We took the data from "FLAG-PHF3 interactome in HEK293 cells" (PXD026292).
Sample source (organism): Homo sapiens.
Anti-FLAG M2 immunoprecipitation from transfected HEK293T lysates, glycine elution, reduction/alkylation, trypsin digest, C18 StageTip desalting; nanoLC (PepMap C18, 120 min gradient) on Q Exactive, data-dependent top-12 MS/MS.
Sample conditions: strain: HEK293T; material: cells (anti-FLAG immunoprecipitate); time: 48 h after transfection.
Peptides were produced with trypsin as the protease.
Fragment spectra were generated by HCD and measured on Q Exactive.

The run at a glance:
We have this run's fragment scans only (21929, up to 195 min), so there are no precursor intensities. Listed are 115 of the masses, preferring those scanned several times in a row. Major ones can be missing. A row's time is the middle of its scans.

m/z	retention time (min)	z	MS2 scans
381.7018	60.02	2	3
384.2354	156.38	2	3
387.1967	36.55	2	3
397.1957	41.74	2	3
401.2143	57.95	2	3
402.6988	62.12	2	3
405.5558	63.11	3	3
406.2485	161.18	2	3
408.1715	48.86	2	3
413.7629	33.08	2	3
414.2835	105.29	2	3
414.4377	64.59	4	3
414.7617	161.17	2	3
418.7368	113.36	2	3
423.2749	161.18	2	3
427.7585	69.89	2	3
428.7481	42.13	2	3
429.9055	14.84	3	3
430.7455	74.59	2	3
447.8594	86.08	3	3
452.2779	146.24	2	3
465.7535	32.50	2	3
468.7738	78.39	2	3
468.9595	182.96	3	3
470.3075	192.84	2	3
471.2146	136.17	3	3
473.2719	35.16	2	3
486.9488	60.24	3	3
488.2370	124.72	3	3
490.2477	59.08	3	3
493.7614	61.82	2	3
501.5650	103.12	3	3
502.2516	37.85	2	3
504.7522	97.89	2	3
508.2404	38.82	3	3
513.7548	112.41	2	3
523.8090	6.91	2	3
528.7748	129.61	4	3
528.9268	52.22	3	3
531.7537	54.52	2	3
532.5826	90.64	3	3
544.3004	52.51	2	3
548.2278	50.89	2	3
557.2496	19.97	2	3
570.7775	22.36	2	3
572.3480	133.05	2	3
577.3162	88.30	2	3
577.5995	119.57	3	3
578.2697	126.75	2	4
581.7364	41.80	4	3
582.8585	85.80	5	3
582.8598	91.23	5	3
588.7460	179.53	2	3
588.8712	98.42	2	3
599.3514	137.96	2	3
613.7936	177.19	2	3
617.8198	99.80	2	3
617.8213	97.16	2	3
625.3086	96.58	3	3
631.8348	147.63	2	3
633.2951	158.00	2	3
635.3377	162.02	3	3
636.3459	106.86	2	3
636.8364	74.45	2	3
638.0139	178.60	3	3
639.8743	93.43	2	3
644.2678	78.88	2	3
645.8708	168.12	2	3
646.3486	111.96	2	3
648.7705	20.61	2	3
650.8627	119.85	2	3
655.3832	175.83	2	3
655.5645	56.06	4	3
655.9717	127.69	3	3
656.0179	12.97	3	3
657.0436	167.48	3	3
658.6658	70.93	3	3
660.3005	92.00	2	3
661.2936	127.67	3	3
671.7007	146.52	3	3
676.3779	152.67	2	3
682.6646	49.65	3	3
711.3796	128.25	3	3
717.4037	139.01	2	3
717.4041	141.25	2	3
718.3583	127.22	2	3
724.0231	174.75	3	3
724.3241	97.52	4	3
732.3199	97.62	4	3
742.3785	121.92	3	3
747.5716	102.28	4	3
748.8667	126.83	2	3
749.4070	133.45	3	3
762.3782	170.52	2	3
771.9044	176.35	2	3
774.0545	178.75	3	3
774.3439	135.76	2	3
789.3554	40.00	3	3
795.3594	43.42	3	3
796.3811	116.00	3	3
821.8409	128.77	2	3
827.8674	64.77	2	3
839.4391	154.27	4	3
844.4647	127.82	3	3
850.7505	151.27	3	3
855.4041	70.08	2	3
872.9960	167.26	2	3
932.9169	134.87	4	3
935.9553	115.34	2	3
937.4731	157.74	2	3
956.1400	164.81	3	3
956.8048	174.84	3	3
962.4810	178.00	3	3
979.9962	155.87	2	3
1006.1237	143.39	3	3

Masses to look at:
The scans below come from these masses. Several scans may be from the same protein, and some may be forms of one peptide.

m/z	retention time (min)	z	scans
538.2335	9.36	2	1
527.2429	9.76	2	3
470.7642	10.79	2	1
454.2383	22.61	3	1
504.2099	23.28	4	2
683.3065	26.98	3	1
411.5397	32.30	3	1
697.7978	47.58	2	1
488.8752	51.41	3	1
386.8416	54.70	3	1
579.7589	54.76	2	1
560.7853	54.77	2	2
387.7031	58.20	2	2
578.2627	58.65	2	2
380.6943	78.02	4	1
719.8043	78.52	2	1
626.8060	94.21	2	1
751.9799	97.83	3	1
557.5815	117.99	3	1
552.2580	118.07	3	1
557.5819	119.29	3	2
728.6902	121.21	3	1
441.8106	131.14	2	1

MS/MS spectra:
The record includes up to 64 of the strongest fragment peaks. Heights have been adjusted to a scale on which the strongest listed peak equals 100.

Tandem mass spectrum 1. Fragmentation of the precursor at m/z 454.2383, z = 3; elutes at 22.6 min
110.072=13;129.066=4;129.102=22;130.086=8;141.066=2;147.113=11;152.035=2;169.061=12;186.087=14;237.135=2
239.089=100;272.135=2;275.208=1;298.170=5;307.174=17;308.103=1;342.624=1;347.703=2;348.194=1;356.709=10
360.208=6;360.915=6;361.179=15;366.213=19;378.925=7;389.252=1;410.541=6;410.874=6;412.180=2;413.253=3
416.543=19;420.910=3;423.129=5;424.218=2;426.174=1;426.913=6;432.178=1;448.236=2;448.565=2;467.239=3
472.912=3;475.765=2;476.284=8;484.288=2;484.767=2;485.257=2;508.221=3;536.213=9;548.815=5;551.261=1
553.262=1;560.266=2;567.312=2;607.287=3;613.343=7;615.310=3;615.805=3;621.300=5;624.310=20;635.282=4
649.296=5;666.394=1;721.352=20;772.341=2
Interpretation: LC(triox)RDLVHSNKK [90%]
Interpreted peaks: {"110.072": "H immonium", "129.102": "y1-H2O", "130.086": "y1-NH3", "147.113": "y1", "275.208": "y2", "298.170": "y5-H2O++", "307.174": "y5++", "347.703": "y6-H2O++", "348.194": "y6-NH3++", "356.709": "y6++", "366.213": "y9+++", "389.252": "y3", "413.253": "y7++", "416.543": "y10+++", "423.129": "internal-C(triox)RD", "448.236": "precursor-H2O+++", "448.565": "precursor-NH3+++", "467.239": "internal-HSNK", "476.284": "y4", "484.288": "internal-RDLV", "508.221": "a4", "536.213": "b4", "548.815": "y9++", "613.343": "y5", "615.310": "y10-H2O++", "615.805": "y10-NH3++", "621.300": "a5", "624.310": "y10++", "649.296": "b5"}

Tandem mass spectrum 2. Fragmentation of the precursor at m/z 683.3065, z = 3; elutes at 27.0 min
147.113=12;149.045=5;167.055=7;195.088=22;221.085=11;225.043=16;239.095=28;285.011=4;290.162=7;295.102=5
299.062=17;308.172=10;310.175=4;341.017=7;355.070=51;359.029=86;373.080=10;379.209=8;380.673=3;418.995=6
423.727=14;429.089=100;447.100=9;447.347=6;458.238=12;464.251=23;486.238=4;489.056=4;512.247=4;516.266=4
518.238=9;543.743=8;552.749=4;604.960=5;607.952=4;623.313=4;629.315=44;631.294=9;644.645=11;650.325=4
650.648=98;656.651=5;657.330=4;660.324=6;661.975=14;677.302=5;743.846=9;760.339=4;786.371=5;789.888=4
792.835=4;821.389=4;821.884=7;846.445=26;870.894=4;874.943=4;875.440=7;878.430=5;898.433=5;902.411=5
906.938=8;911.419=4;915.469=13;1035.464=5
Interpretation: HGLAHDEM(ox)KS(ph)PREPGYK [99%]
Interpreted peaks: {"147.113": "y1", "195.088": "b2", "290.162": "b3-H2O", "308.172": "b3", "310.175": "y2", "379.209": "b4", "380.673": "b7++", "423.727": "y7++", "458.238": "y8-H3PO4++", "464.251": "y4", "516.266": "b5", "518.238": "b9++", "552.749": "b10-H3PO4++", "631.294": "b6", "650.648": "precursor-H3PO4+++", "660.324": "y11-H3PO4++", "661.975": "precursor-CH4SO+++", "677.302": "precursor-H2O+++", "743.846": "b13-H3PO4++", "760.339": "b7", "786.371": "y13-H3PO4++", "792.835": "b13++", "821.884": "y14-H3PO4++", "846.445": "y7", "878.430": "y15-H3PO4++", "902.411": "b16-H3PO4++", "906.938": "y16-H3PO4++", "915.469": "y8-H3PO4", "1035.464": "b9"}

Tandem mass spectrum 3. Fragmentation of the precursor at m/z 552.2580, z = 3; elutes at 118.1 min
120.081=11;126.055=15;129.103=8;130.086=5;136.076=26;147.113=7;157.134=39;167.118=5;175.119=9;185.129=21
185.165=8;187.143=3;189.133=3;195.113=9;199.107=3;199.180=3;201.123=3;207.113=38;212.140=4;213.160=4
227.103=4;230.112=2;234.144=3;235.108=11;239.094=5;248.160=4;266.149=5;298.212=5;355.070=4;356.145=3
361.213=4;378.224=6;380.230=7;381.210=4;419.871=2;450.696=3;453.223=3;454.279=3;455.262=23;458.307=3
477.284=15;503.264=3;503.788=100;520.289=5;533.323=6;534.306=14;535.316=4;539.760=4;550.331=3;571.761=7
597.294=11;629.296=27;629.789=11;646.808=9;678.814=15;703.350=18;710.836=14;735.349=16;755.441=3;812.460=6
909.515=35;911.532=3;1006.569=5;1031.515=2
Interpretation: SFYPEEVSSM(ox)VLTK + a sodium ion in place of a proton (+21.982 Da) (site open) [30%]
Interpreted peaks: {"120.081": "F immonium", "129.103": "y1-H2O", "130.086": "y1-NH3", "136.076": "Y immonium", "147.113": "y1", "207.113": "a2", "235.108": "b2", "248.160": "y2", "419.871": "y11+++", "710.836": "y12++", "1031.515": "y9"}

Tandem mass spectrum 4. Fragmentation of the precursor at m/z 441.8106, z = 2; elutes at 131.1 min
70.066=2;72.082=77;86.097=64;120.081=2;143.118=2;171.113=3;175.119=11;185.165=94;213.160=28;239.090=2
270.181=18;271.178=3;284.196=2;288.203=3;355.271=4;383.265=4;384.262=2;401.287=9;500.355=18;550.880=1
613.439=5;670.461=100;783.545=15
Interpretation: VLGLVLLR [99%]
Interpreted peaks: {"72.082": "V immonium", "86.097": "L/I immonium", "143.118": "internal-LG-CO", "171.113": "internal-LG", "175.119": "y1", "185.165": "a2", "213.160": "b2", "270.181": "b3", "271.178": "y2-NH3", "284.196": "internal-LGL", "288.203": "y2", "355.271": "a4", "383.265": "b4", "384.262": "y3-NH3", "401.287": "y3", "500.355": "y4", "613.439": "y5", "670.461": "y6", "783.545": "y7"}

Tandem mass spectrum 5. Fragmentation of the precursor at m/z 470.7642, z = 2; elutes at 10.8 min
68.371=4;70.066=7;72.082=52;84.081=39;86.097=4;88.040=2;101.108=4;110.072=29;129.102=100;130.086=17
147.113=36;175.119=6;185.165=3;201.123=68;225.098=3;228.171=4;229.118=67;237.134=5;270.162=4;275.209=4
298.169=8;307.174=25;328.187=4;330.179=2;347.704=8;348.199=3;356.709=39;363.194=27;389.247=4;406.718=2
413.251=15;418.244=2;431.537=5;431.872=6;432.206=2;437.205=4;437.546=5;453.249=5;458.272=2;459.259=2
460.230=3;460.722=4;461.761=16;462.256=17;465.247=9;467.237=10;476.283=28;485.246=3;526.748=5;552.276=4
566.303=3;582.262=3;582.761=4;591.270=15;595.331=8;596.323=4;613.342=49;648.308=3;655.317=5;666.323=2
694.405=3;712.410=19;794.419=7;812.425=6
Against scan 1, the neutral mass is about 420.18 Da lighter. Recurring here: that scan's y1, y2, y3, y4, y5, y5++, y6++ and y7++. Shifted by that mass: that scan's b5 to 229.118 (b2 here).
Interpretation: DLVHSNKK [99%]
Interpreted peaks: {"72.082": "V immonium", "84.081": "K-NH3 immonium", "86.097": "L/I immonium", "88.040": "a1", "101.108": "K immonium", "110.072": "H immonium", "129.102": "y1-H2O", "130.086": "y1-NH3", "147.113": "y1", "201.123": "a2", "225.098": "internal-HS", "229.118": "b2", "237.134": "internal-VH", "275.209": "y2", "298.169": "y5-H2O++", "307.174": "y5++", "328.187": "b3", "330.179": "internal-SNK", "347.704": "y6-H2O++", "348.199": "y6-NH3++", "356.709": "y6++", "389.247": "y3", "413.251": "y7++", "458.272": "y4-H2O", "459.259": "y4-NH3", "461.761": "precursor-H2O++", "462.256": "precursor-NH3++", "465.247": "b4", "467.237": "internal-HSNK", "476.283": "y4", "552.276": "b5", "595.331": "y5-H2O", "613.342": "y5", "648.308": "b6-H2O", "666.323": "b6", "694.405": "y6-H2O", "712.410": "y6", "794.419": "b7"}

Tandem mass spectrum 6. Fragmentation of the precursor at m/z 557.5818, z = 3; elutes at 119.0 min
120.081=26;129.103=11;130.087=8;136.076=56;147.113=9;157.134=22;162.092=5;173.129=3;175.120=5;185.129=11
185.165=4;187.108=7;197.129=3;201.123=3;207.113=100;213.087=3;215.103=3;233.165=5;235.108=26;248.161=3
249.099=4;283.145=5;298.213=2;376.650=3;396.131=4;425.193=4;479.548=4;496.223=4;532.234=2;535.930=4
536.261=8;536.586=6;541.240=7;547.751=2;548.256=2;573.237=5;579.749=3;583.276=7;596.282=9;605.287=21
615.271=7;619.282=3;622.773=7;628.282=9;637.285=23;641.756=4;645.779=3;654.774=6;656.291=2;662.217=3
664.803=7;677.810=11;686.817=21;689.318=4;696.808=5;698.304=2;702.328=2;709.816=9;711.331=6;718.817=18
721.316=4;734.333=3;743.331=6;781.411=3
Interpretation: SFYPEEVSSM(ox)VLTK + a calcium ion in place of two protons (+37.947 Da) (site open) [40%]
Interpreted peaks: {"120.081": "F immonium", "129.103": "y1-H2O", "130.087": "y1-NH3", "136.076": "Y immonium", "147.113": "y1", "187.108": "internal-VS", "207.113": "a2", "235.108": "b2", "248.161": "y2", "425.193": "y11+++", "479.548": "y12+++", "579.749": "y10-H2O++", "605.287": "y11-CH4SO++", "628.282": "y11-H2O++", "637.285": "y11++", "686.817": "y12-CH4SO++", "709.816": "y12-H2O++", "718.817": "y12++", "781.411": "y7"}

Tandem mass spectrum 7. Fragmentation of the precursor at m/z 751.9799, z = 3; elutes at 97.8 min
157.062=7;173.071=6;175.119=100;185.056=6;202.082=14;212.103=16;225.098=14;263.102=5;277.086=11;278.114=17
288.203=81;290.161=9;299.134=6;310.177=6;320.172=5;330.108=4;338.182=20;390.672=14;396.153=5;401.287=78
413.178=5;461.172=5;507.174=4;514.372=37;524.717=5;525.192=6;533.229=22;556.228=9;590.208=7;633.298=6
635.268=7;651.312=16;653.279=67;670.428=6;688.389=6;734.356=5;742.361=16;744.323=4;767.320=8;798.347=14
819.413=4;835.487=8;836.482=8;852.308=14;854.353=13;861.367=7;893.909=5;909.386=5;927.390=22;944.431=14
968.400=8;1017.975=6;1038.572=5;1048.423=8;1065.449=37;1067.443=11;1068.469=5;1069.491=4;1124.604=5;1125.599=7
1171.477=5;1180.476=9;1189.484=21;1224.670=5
Interpretation: HSIPSEM(ox)EFDPNSNPPC(mmts)YK [99%]
Interpreted peaks: {"225.098": "b2", "299.134": "internal-PNS", "310.177": "y2", "320.172": "b3-H2O", "338.182": "b3", "390.672": "b7-H2O++", "413.178": "internal-PNSN", "461.172": "internal-PSEM(ox)", "507.174": "internal-PPC(mmts)Y", "524.717": "y9-NH3++", "533.229": "y9++", "556.228": "y4", "633.298": "b6-H2O", "651.312": "b6", "653.279": "y5", "767.320": "y6", "798.347": "b7", "854.353": "y7", "909.386": "b8-H2O", "927.390": "b8", "968.400": "y8", "1048.423": "y9-NH3", "1065.449": "y9", "1171.477": "b10-H2O", "1180.476": "y10", "1189.484": "b10"}

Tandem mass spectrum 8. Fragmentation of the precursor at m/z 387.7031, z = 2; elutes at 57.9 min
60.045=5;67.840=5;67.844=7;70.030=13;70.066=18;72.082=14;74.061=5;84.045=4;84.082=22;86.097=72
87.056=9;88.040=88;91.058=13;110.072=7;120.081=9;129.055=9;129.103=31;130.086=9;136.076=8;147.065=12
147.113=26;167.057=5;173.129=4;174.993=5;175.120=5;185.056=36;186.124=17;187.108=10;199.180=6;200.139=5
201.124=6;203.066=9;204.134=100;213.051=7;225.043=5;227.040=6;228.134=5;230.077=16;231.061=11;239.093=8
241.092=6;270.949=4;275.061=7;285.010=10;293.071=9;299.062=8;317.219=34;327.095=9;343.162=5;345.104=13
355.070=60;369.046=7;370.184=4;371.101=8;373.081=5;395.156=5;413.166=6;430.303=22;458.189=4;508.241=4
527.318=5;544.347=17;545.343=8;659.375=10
Interpretation: DN(deam)NLLGK [85%]; alternatively DNN(deam)LLGK [10%]
Interpreted peaks, taking the likeliest candidate: {"84.082": "K-NH3 immonium", "86.097": "L/I immonium", "87.056": "N immonium", "88.040": "a1", "129.103": "y1-H2O", "130.086": "y1-NH3", "147.113": "y1", "186.124": "y2-H2O", "187.108": "y2-NH3", "200.139": "internal-NL-CO", "203.066": "a2", "204.134": "y2", "213.051": "b2-H2O", "228.134": "internal-NL", "230.077": "internal-N(deam)N", "231.061": "b2", "317.219": "y3", "327.095": "b3-H2O", "343.162": "internal-N(deam)NL", "345.104": "b3", "430.303": "y4", "458.189": "b4", "527.318": "y5-NH3", "544.347": "y5", "659.375": "y6"}

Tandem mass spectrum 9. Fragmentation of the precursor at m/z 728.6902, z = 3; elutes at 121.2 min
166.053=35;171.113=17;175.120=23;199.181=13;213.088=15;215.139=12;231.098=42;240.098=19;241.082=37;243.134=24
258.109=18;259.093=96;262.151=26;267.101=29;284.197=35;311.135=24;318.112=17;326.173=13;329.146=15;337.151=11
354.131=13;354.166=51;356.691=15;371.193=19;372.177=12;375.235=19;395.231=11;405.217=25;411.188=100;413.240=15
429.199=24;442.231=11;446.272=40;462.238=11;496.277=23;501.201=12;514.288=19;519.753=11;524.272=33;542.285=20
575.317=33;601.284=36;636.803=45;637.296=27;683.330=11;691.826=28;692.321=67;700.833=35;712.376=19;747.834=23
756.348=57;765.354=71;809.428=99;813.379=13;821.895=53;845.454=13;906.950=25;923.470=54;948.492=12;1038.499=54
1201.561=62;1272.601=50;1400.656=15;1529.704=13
Interpretation: EELGLIEQAYDNPHEALSR [99%]
Interpreted peaks: {"171.113": "internal-LG", "175.120": "y1", "215.139": "internal-EL-CO", "231.098": "a2", "240.098": "internal-EQ-H2O", "241.082": "b2-H2O", "243.134": "internal-EL", "258.109": "internal-EQ", "259.093": "b2", "262.151": "y2", "284.197": "internal-LGL", "311.135": "internal-EQA-H2O", "329.146": "internal-EQA", "354.166": "b3-H2O", "356.691": "y6++", "371.193": "internal-IEQ", "372.177": "b3", "375.235": "y3", "405.217": "y7++", "411.188": "b4-H2O", "413.240": "internal-ELGL", "429.199": "b4", "442.231": "internal-IEQA", "446.272": "y4", "462.238": "y8++", "514.288": "a5", "519.753": "y9++", "524.272": "b5-H2O", "542.285": "b5", "575.317": "y5", "601.284": "y10++", "636.803": "y11++", "691.826": "y12-H2O++", "692.321": "y12-NH3++", "700.833": "y12++", "712.376": "y6", "756.348": "y13-H2O++", "765.354": "y13++", "809.428": "y7", "813.379": "y14-NH3++", "821.895": "y14++", "906.950": "y16++", "923.470": "y8", "1038.499": "y9", "1201.561": "y10", "1272.601": "y11", "1400.656": "y12", "1529.704": "y13"}

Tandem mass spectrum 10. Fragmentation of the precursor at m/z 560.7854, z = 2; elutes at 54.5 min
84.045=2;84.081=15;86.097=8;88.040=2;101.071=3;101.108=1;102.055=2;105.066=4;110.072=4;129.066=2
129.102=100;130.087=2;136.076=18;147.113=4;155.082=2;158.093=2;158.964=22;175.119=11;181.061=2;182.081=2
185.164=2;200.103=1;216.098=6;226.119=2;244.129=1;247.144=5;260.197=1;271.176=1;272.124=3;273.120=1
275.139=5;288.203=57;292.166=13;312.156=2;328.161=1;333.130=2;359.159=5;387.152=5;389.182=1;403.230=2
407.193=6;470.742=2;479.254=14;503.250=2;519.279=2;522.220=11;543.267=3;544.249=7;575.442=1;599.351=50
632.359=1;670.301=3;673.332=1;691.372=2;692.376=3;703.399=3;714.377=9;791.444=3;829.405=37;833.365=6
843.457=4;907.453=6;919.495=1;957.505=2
Interpretation: YKDDPVDLR [99%]
Interpreted peaks: {"84.081": "K-NH3 immonium", "86.097": "L/I immonium", "88.040": "D immonium", "101.108": "K immonium", "136.076": "Y immonium", "158.093": "y1-NH3", "175.119": "y1", "244.129": "internal-KD", "271.176": "y2-NH3", "275.139": "b2-NH3", "288.203": "y2", "292.166": "b2", "312.156": "internal-DPV", "359.159": "internal-KDD", "389.182": "b3-H2O", "403.230": "y3", "407.193": "b3", "470.742": "y8-NH3++", "479.254": "y8++", "522.220": "b4", "599.351": "y5", "714.377": "y6", "829.405": "y7", "833.365": "b7", "957.505": "y8"}
Probably mixed in: SQGM(ox)ALSLGDK (2+, m/z 561.78): y1 147.113, b2 216.098, b3 273.120, y5 519.279, y6 632.359, y7 703.399, y9 907.453

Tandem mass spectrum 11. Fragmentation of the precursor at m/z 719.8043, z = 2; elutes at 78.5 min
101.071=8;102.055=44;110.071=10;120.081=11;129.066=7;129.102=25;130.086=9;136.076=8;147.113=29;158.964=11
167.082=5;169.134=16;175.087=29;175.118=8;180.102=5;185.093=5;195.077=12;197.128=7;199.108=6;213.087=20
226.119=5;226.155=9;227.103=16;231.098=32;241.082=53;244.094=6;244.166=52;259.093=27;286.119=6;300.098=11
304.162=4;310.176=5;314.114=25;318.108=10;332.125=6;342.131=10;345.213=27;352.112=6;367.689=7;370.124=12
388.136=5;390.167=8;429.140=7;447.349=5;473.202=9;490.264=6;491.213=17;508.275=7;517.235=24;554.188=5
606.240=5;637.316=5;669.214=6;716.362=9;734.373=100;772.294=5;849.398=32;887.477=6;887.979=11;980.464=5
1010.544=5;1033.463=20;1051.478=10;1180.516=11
Interpretation: EEEW(ox)DPEYTPK [90%]
Interpreted peaks: {"102.055": "a1", "129.102": "y1-H2O", "130.086": "y1-NH3", "136.076": "Y immonium", "147.113": "y1", "185.093": "internal-DP-CO", "199.108": "internal-TP", "213.087": "internal-DP", "226.155": "y2-H2O", "227.103": "internal-PE", "231.098": "a2", "241.082": "b2-H2O", "244.166": "y2", "259.093": "b2", "314.114": "internal-EW(ox)-H2O", "318.108": "internal-W(ox)D", "332.125": "internal-EW(ox)", "342.131": "internal-DPE", "345.213": "y3", "367.689": "y6++", "370.124": "b3-H2O", "388.136": "b3", "390.167": "internal-PEY", "490.264": "y4-H2O", "491.213": "internal-PEYT", "508.275": "y4", "517.235": "y8-H2O++", "637.316": "y5", "716.362": "y6-H2O", "734.373": "y6", "849.398": "y7", "1033.463": "y8-H2O", "1051.478": "y8", "1180.516": "y9"}

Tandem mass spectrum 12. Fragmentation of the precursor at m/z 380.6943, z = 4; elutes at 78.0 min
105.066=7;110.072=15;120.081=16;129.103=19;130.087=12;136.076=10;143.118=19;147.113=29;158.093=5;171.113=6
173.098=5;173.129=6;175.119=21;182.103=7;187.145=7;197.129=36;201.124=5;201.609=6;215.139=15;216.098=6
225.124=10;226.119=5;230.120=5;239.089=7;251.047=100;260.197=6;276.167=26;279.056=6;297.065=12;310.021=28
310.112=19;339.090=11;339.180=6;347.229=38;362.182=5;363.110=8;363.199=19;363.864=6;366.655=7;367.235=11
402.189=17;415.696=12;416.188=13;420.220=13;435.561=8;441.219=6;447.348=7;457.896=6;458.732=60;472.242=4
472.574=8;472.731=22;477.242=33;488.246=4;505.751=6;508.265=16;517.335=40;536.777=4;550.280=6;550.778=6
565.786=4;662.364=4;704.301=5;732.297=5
Interpretation: SQIHDIVLVGGSTR, carrying a calcium ion in place of two protons (+37.947 Da) at an undetermined site [90%]
Interpreted peaks: {"110.072": "H immonium", "158.093": "y1-NH3", "173.098": "y3-H2O++", "175.119": "y1", "182.103": "y3++", "201.609": "y4-H2O++", "216.098": "b2", "230.120": "y5-H2O++", "276.167": "y2", "310.112": "b5++", "363.199": "y3", "366.655": "b6++", "416.188": "b7++", "420.220": "y4", "435.561": "y12+++", "472.731": "b8++", "477.242": "y5", "550.778": "b10++", "704.301": "a6", "732.297": "b6"}

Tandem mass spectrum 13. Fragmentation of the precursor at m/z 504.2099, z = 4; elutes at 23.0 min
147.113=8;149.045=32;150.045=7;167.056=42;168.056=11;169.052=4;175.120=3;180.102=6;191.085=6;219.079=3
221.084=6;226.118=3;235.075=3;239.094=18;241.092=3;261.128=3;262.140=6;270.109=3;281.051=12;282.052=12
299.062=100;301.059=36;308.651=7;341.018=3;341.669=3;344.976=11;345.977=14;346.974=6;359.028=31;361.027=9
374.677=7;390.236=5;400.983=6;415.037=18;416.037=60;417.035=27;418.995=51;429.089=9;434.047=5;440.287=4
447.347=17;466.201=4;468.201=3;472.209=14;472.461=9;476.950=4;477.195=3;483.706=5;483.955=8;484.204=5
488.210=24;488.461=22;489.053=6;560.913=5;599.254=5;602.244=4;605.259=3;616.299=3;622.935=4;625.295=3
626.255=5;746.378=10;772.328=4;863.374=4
Interpretation: M(ox)ADFHKEEM(ox)DDQDKDK [90%]
Interpreted peaks: {"147.113": "y1", "191.085": "a2", "219.079": "b2", "262.140": "y2", "270.109": "b3-CH4SO", "308.651": "y5-NH3++", "374.677": "y6++", "390.236": "y3", "466.201": "y11+++", "488.210": "precursor-CH4SO++++", "488.461": "precursor-CH4SO++++ isotope", "560.913": "y13+++", "599.254": "y14+++", "616.299": "y5-NH3", "622.935": "y15+++", "863.374": "y7"}

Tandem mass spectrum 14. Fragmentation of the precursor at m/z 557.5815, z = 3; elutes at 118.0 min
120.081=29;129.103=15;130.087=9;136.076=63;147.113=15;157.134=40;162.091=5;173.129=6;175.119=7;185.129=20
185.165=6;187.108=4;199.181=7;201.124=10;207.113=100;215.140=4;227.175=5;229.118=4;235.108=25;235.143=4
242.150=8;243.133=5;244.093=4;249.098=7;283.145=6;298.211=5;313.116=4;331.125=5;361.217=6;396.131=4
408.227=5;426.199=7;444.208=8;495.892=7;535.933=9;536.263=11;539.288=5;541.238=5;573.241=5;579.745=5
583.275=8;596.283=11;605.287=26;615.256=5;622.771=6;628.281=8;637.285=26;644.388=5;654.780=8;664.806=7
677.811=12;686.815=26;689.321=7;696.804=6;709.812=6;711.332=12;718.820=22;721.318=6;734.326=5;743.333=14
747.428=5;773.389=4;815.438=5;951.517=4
Interpretation: SFYPEEVSSM(ox)VLTK and a calcium ion in place of two protons (+37.947 Da), position not fixed by the fragments [25%]
Interpreted peaks: {"120.081": "F immonium", "129.103": "y1-H2O", "130.087": "y1-NH3", "136.076": "Y immonium", "147.113": "y1", "187.108": "internal-VS", "207.113": "a2", "215.140": "internal-LT", "235.108": "b2", "579.745": "y10-H2O++", "605.287": "y11-CH4SO++", "628.281": "y11-H2O++", "637.285": "y11++", "686.815": "y12-CH4SO++", "709.812": "y12-H2O++", "718.820": "y12++"}

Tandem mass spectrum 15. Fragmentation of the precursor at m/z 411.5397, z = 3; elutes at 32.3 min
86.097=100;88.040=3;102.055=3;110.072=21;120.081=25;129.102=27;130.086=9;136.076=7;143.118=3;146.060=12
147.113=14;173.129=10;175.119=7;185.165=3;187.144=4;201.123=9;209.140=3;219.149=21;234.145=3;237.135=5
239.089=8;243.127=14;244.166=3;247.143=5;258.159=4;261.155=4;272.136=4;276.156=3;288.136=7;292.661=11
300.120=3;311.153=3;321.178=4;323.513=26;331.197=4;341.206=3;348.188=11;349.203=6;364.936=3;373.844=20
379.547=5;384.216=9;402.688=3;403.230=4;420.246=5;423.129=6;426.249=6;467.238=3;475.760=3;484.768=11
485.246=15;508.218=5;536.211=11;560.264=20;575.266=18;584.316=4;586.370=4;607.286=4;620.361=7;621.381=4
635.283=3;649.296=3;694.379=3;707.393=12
Against scan 1, this peptide measures about 128.10 Da lighter. Shared peaks include scan 1's b4, b5 and y1. Shifted by that mass, divided by the ion's charge: scan 1's y3 to 261.155 (y2 here), y4 to 348.188 (y3 here), y5 to 485.246 (y4 here), y5++ to 243.127 (y4++ here), y6++ to 292.661 (y5++ here).
Interpretation: LC(triox)RDLVHSNK [90%]
Interpreted peaks: {"86.097": "L/I immonium", "88.040": "D immonium", "110.072": "H immonium", "129.102": "y1-H2O", "130.086": "y1-NH3", "147.113": "y1", "209.140": "internal-VH-CO", "237.135": "internal-VH", "243.127": "y4++", "261.155": "y2", "272.136": "internal-RD", "292.661": "y5++", "323.513": "y8+++", "348.188": "y3", "349.203": "y6++", "373.844": "y9+++", "423.129": "internal-C(triox)RD", "467.238": "y4-H2O", "475.760": "y8-H2O++", "484.768": "y8++", "485.246": "y4", "508.218": "a4", "536.211": "b4", "560.264": "y9++", "584.316": "y5", "649.296": "b5"}

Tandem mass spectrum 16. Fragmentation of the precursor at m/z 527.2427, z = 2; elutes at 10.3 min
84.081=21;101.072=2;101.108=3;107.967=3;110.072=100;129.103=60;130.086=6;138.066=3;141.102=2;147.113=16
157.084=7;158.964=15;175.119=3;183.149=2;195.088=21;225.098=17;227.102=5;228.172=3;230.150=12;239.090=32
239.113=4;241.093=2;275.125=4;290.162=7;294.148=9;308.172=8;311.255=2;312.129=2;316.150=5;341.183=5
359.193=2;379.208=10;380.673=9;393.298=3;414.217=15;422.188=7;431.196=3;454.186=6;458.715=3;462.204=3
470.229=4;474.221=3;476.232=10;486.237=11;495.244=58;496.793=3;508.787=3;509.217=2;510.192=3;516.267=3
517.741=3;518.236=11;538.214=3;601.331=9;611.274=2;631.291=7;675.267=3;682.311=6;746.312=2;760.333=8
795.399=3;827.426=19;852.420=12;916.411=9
Relative to scan 2, the neutral mass is about 994.43 Da lighter. Recurring here: scan 2's b2, b3, b4, b5, b6, b7, b7++ and y1.
Interpretation: HGLAHDEM(ox)K [99%]
Interpreted peaks: {"84.081": "K-NH3 immonium", "101.108": "K immonium", "110.072": "H immonium", "129.103": "y1-H2O", "130.086": "y1-NH3", "147.113": "y1", "195.088": "b2", "230.150": "y2-CH4SO", "290.162": "b3-H2O", "294.148": "y2", "308.172": "b3", "316.150": "b6++", "359.193": "y3-CH4SO", "379.208": "b4", "380.673": "b7++", "454.186": "b8++", "458.715": "y8++", "474.221": "y4-CH4SO", "495.244": "precursor-CH4SO++", "516.267": "b5", "518.236": "precursor-H2O++", "538.214": "y4", "611.274": "y5-CH4SO", "631.291": "b6", "675.267": "y5", "682.311": "y6-CH4SO", "746.312": "y6", "760.333": "b7", "795.399": "y7-CH4SO", "852.420": "y8-CH4SO", "916.411": "y8"}

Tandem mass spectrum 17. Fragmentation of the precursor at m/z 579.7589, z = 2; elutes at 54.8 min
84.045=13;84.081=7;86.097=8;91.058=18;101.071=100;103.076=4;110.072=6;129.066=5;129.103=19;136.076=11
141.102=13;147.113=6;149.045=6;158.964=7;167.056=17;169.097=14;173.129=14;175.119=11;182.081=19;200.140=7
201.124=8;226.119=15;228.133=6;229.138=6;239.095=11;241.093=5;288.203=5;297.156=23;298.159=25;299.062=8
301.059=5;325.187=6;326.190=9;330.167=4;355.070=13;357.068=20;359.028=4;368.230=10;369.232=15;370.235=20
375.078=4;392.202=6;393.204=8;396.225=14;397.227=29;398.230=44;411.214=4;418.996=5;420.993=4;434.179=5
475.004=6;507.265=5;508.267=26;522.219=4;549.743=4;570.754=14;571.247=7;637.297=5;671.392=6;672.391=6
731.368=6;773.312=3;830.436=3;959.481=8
Interpretation: YKDDPVDLR with a calcium ion in place of two protons (+37.947 Da) (unlocalised) [35%]
Interpreted peaks: {"84.081": "K-NH3 immonium", "86.097": "L/I immonium", "136.076": "Y immonium", "175.119": "y1", "288.203": "y2", "434.179": "y7++", "522.219": "b4", "570.754": "precursor-H2O++", "571.247": "precursor-NH3++", "637.297": "y5"}

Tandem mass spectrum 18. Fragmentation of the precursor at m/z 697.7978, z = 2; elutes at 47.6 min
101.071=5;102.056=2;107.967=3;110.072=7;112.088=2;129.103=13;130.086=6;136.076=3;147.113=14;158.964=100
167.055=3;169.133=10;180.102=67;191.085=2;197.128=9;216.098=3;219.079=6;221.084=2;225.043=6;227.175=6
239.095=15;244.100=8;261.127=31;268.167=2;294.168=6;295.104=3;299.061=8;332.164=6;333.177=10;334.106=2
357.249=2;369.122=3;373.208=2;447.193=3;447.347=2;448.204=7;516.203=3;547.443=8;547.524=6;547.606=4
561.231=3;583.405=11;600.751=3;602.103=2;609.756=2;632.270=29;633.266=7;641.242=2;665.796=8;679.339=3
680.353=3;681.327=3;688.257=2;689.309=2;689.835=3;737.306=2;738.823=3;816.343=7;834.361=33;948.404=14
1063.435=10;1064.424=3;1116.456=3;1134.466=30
Interpretation: IM(ox)ADNPSW(ox)DGEK [75%]
Interpreted peaks: {"102.056": "E immonium", "129.103": "y1-H2O", "130.086": "y1-NH3", "147.113": "y1", "197.128": "b2-CH4SO", "261.127": "b2", "268.167": "b3-CH4SO", "332.164": "b3", "333.177": "y3", "334.106": "internal-M(ox)AD", "447.193": "b4", "448.204": "y4", "561.231": "b5", "632.270": "y5-H2O", "665.796": "precursor-CH4SO++", "688.257": "internal-PSW(ox)DGE", "737.306": "y6", "816.343": "y7-H2O", "834.361": "y7", "948.404": "y8", "1063.435": "y9", "1116.456": "y10-H2O", "1134.466": "y10"}

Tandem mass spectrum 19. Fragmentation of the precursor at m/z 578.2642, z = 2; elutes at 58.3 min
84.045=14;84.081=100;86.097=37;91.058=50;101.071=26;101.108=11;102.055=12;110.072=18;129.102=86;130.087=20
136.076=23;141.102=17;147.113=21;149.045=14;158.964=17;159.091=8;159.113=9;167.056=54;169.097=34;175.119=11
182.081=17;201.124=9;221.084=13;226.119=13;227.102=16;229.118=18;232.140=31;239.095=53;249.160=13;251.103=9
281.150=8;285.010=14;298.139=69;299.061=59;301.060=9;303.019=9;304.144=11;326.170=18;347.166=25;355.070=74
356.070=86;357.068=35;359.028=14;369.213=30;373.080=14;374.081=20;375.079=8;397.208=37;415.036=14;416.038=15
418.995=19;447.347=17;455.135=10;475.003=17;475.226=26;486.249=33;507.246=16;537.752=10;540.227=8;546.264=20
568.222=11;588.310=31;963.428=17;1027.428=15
Interpretation: M(ox)RC(triox)ILQDGR [40%]
Interpreted peaks: {"84.045": "Q-NH3 immonium", "86.097": "L/I immonium", "101.071": "Q immonium", "175.119": "y1", "232.140": "y2", "304.144": "b2", "347.166": "y3", "455.135": "b3", "475.226": "y4", "540.227": "a4", "546.264": "precursor-CH4SO++", "568.222": "b4", "588.310": "y5"}

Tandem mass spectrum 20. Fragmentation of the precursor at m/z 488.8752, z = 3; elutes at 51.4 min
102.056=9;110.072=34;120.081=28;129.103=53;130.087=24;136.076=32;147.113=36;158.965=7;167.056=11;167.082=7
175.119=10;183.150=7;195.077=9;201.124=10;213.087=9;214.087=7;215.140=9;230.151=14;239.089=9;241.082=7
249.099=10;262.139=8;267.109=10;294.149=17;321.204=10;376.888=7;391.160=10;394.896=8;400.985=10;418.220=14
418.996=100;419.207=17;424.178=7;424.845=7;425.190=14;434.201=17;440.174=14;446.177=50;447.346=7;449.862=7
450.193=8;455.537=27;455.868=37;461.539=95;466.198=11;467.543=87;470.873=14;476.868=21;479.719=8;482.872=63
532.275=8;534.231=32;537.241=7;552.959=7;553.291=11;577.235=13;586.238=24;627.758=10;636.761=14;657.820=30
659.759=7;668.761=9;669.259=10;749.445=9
Interpretation: no confident match

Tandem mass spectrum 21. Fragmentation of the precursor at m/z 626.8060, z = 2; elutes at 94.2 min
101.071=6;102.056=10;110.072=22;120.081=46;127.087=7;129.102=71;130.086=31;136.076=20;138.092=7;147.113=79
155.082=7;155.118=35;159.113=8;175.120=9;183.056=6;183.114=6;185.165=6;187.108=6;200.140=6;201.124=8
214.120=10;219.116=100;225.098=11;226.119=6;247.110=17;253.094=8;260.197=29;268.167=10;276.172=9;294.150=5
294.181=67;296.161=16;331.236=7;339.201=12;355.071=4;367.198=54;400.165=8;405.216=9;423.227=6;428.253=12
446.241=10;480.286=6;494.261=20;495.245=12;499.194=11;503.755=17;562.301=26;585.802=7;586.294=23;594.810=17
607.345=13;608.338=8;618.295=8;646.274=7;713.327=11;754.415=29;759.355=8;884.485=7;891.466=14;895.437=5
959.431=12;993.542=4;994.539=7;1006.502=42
Interpretation: M(ox)VN(deam)HFIAEFK [99%]
Interpreted peaks: {"102.056": "E immonium", "110.072": "H immonium", "120.081": "F immonium", "129.102": "y1-H2O", "130.086": "y1-NH3", "147.113": "y1", "183.114": "b2-CH4SO", "219.116": "a2", "225.098": "internal-N(deam)H-CO", "247.110": "b2", "253.094": "internal-N(deam)H", "276.172": "y2-H2O", "294.181": "y2", "400.165": "internal-N(deam)HF", "405.216": "y3-H2O", "423.227": "y3", "446.241": "y7++", "494.261": "y4", "495.245": "y8-NH3++", "499.194": "b4", "503.755": "y8++", "594.810": "precursor-CH4SO++", "607.345": "y5", "618.295": "precursor-NH3++", "646.274": "b5", "754.415": "y6", "759.355": "b6", "891.466": "y7", "895.437": "b8-CH4SO", "959.431": "b8", "1006.502": "y8"}

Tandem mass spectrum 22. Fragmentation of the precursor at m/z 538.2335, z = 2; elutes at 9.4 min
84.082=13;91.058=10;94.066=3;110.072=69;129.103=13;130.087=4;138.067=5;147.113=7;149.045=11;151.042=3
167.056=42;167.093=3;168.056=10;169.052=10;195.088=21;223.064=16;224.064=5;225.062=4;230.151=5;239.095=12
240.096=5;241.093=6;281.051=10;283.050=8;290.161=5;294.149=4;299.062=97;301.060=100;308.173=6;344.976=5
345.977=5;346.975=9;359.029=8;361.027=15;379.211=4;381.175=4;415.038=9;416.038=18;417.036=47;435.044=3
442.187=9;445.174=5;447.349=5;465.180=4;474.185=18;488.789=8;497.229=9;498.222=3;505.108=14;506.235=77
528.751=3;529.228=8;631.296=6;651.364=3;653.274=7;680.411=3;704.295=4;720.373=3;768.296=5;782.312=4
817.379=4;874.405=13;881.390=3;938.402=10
Relative to scan 16, the neutral mass is about 21.98 Da heavier. The peaks in common include scan 16's b2, b3, b4, b6, y1 and y2. Shifted by that mass, divided by the ion's charge: scan 16's b8++ to 465.180, y6 to 768.296, y8 to 938.402.
Interpretation: HGLAHDEM(ox)K + a sodium ion in place of a proton (+21.982 Da) (site open) [75%]
Interpreted peaks: {"84.082": "K-NH3 immonium", "110.072": "H immonium", "129.103": "y1-H2O", "130.087": "y1-NH3", "147.113": "y1", "167.093": "a2", "195.088": "b2", "230.151": "y2-CH4SO", "290.161": "b3-H2O", "294.149": "y2", "308.173": "b3", "379.211": "b4", "381.175": "y3-CH4SO", "445.174": "y3", "465.180": "b8++", "506.235": "precursor-CH4SO++", "529.228": "precursor-H2O++", "631.296": "b6", "704.295": "y6-CH4SO", "768.296": "y6", "817.379": "y7-CH4SO", "874.405": "y8-CH4SO", "881.390": "y7", "938.402": "y8"}

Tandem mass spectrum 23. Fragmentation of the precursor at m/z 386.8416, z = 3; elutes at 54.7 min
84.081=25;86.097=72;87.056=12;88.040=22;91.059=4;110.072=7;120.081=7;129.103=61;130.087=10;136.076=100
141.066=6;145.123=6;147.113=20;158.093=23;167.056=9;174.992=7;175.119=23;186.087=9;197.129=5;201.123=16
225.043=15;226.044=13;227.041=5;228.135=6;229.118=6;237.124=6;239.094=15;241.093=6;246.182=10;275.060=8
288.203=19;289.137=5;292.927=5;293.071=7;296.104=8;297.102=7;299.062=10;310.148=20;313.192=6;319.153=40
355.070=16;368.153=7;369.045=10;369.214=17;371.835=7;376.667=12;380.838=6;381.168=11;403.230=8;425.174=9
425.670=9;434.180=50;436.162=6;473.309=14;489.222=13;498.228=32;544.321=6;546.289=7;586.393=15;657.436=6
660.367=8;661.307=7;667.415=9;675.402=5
Against scan 10, this peptide measures about 37.95 Da heavier. Recurring here: that scan's y1 and y2. Shifted by that mass, divided by the ion's charge: scan 10's y8++ to 498.228.
Interpretation: YKDDPVDLR plus a calcium ion in place of two protons (+37.947 Da), site not determined [90%]
Interpreted peaks: {"84.081": "K-NH3 immonium", "86.097": "L/I immonium", "88.040": "D immonium", "136.076": "Y immonium", "158.093": "y1-NH3", "175.119": "y1", "197.129": "internal-PV", "288.203": "y2", "310.148": "y5-H2O++", "319.153": "y5++", "368.153": "y6-NH3++", "376.667": "y6++", "380.838": "precursor-H2O+++", "381.168": "precursor-NH3+++", "425.174": "y7-H2O++", "425.670": "y7-NH3++", "434.180": "y7++", "436.162": "b7++", "489.222": "y8-H2O++", "498.228": "y8++"}

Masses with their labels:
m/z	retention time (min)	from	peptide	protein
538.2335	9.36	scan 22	HGLAHDEM(ox)K plus a sodium ion in place of a proton (+21.982 Da), site not determined (uncertain)	THRAP3, if the peptide is right
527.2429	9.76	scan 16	HGLAHDEM(ox)K	THRAP3
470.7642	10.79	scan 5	DLVHSNKK	THRAP3
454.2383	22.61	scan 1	LC(triox)RDLVHSNKK	THRAP3
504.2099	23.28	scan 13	M(ox)ADFHKEEM(ox)DDQDKDK	THRAP3
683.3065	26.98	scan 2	HGLAHDEM(ox)KS(ph)PREPGYK	THRAP3
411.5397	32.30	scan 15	LC(triox)RDLVHSNK	THRAP3
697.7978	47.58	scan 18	IM(ox)ADNPSW(ox)DGEK (uncertain)	PRPF8, if the peptide is right
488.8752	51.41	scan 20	unlabelled	-
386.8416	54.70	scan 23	YKDDPVDLR plus a calcium ion in place of two protons (+37.947 Da), site not determined	THRAP3
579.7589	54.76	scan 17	YKDDPVDLR plus a calcium ion in place of two protons (+37.947 Da), site not determined (only a guess)	THRAP3, if the peptide is right
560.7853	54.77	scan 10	YKDDPVDLR	THRAP3
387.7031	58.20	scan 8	DN(deam)NLLGK (site uncertain)	HSPA8 (or a close relative)
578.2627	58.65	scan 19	M(ox)RC(triox)ILQDGR (only a guess)	SNRPB (or a close relative), if the peptide is right
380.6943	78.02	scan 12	SQIHDIVLVGGSTR + a calcium ion in place of two protons (+37.947 Da) (site open)	HSPA8
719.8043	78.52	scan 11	EEEW(ox)DPEYTPK	THRAP3 (or a close relative)
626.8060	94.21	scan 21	M(ox)VN(deam)HFIAEFK	HSPA8
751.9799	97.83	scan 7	HSIPSEM(ox)EFDPNSNPPC(mmts)YK	POLR2G
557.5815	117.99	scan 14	SFYPEEVSSM(ox)VLTK and a calcium ion in place of two protons (+37.947 Da), position not fixed by the fragments (only a guess)	HSPA8, if the peptide is right
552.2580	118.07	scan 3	SFYPEEVSSM(ox)VLTK with a sodium ion in place of a proton (+21.982 Da); the site is not settled (only a guess)	HSPA8, if the peptide is right
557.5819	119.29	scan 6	SFYPEEVSSM(ox)VLTK, carrying a calcium ion in place of two protons (+37.947 Da) at an undetermined site (only a guess)	HSPA8, if the peptide is right
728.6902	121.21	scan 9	EELGLIEQAYDNPHEALSR	PRPF8
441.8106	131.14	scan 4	VLGLVLLR	SNRPB (or a close relative)

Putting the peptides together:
- Scans 1, 2, 5, 10, 11, 13, 15, 16 and 23: 8 peptides of Thyroid hormone receptor-associated protein 3 (THRAP3, Q9Y2W1). These scans cover residues 422-437, 593-603, 689-705, 710-718 and 866-876 of its 955 residues. 1 of the peptides could also come from a close relative. Scans 17 and 22 may belong here too.
- Scans 8, 12 and 21: 3 peptides of Heat shock cognate 71 kDa protein (HSPA8, P11142). These scans cover residues 237-246, 329-342 and 452-458 of its 646 residues. 1 of the peptides could also come from a close relative. Scans 3, 6 and 14 may belong here too.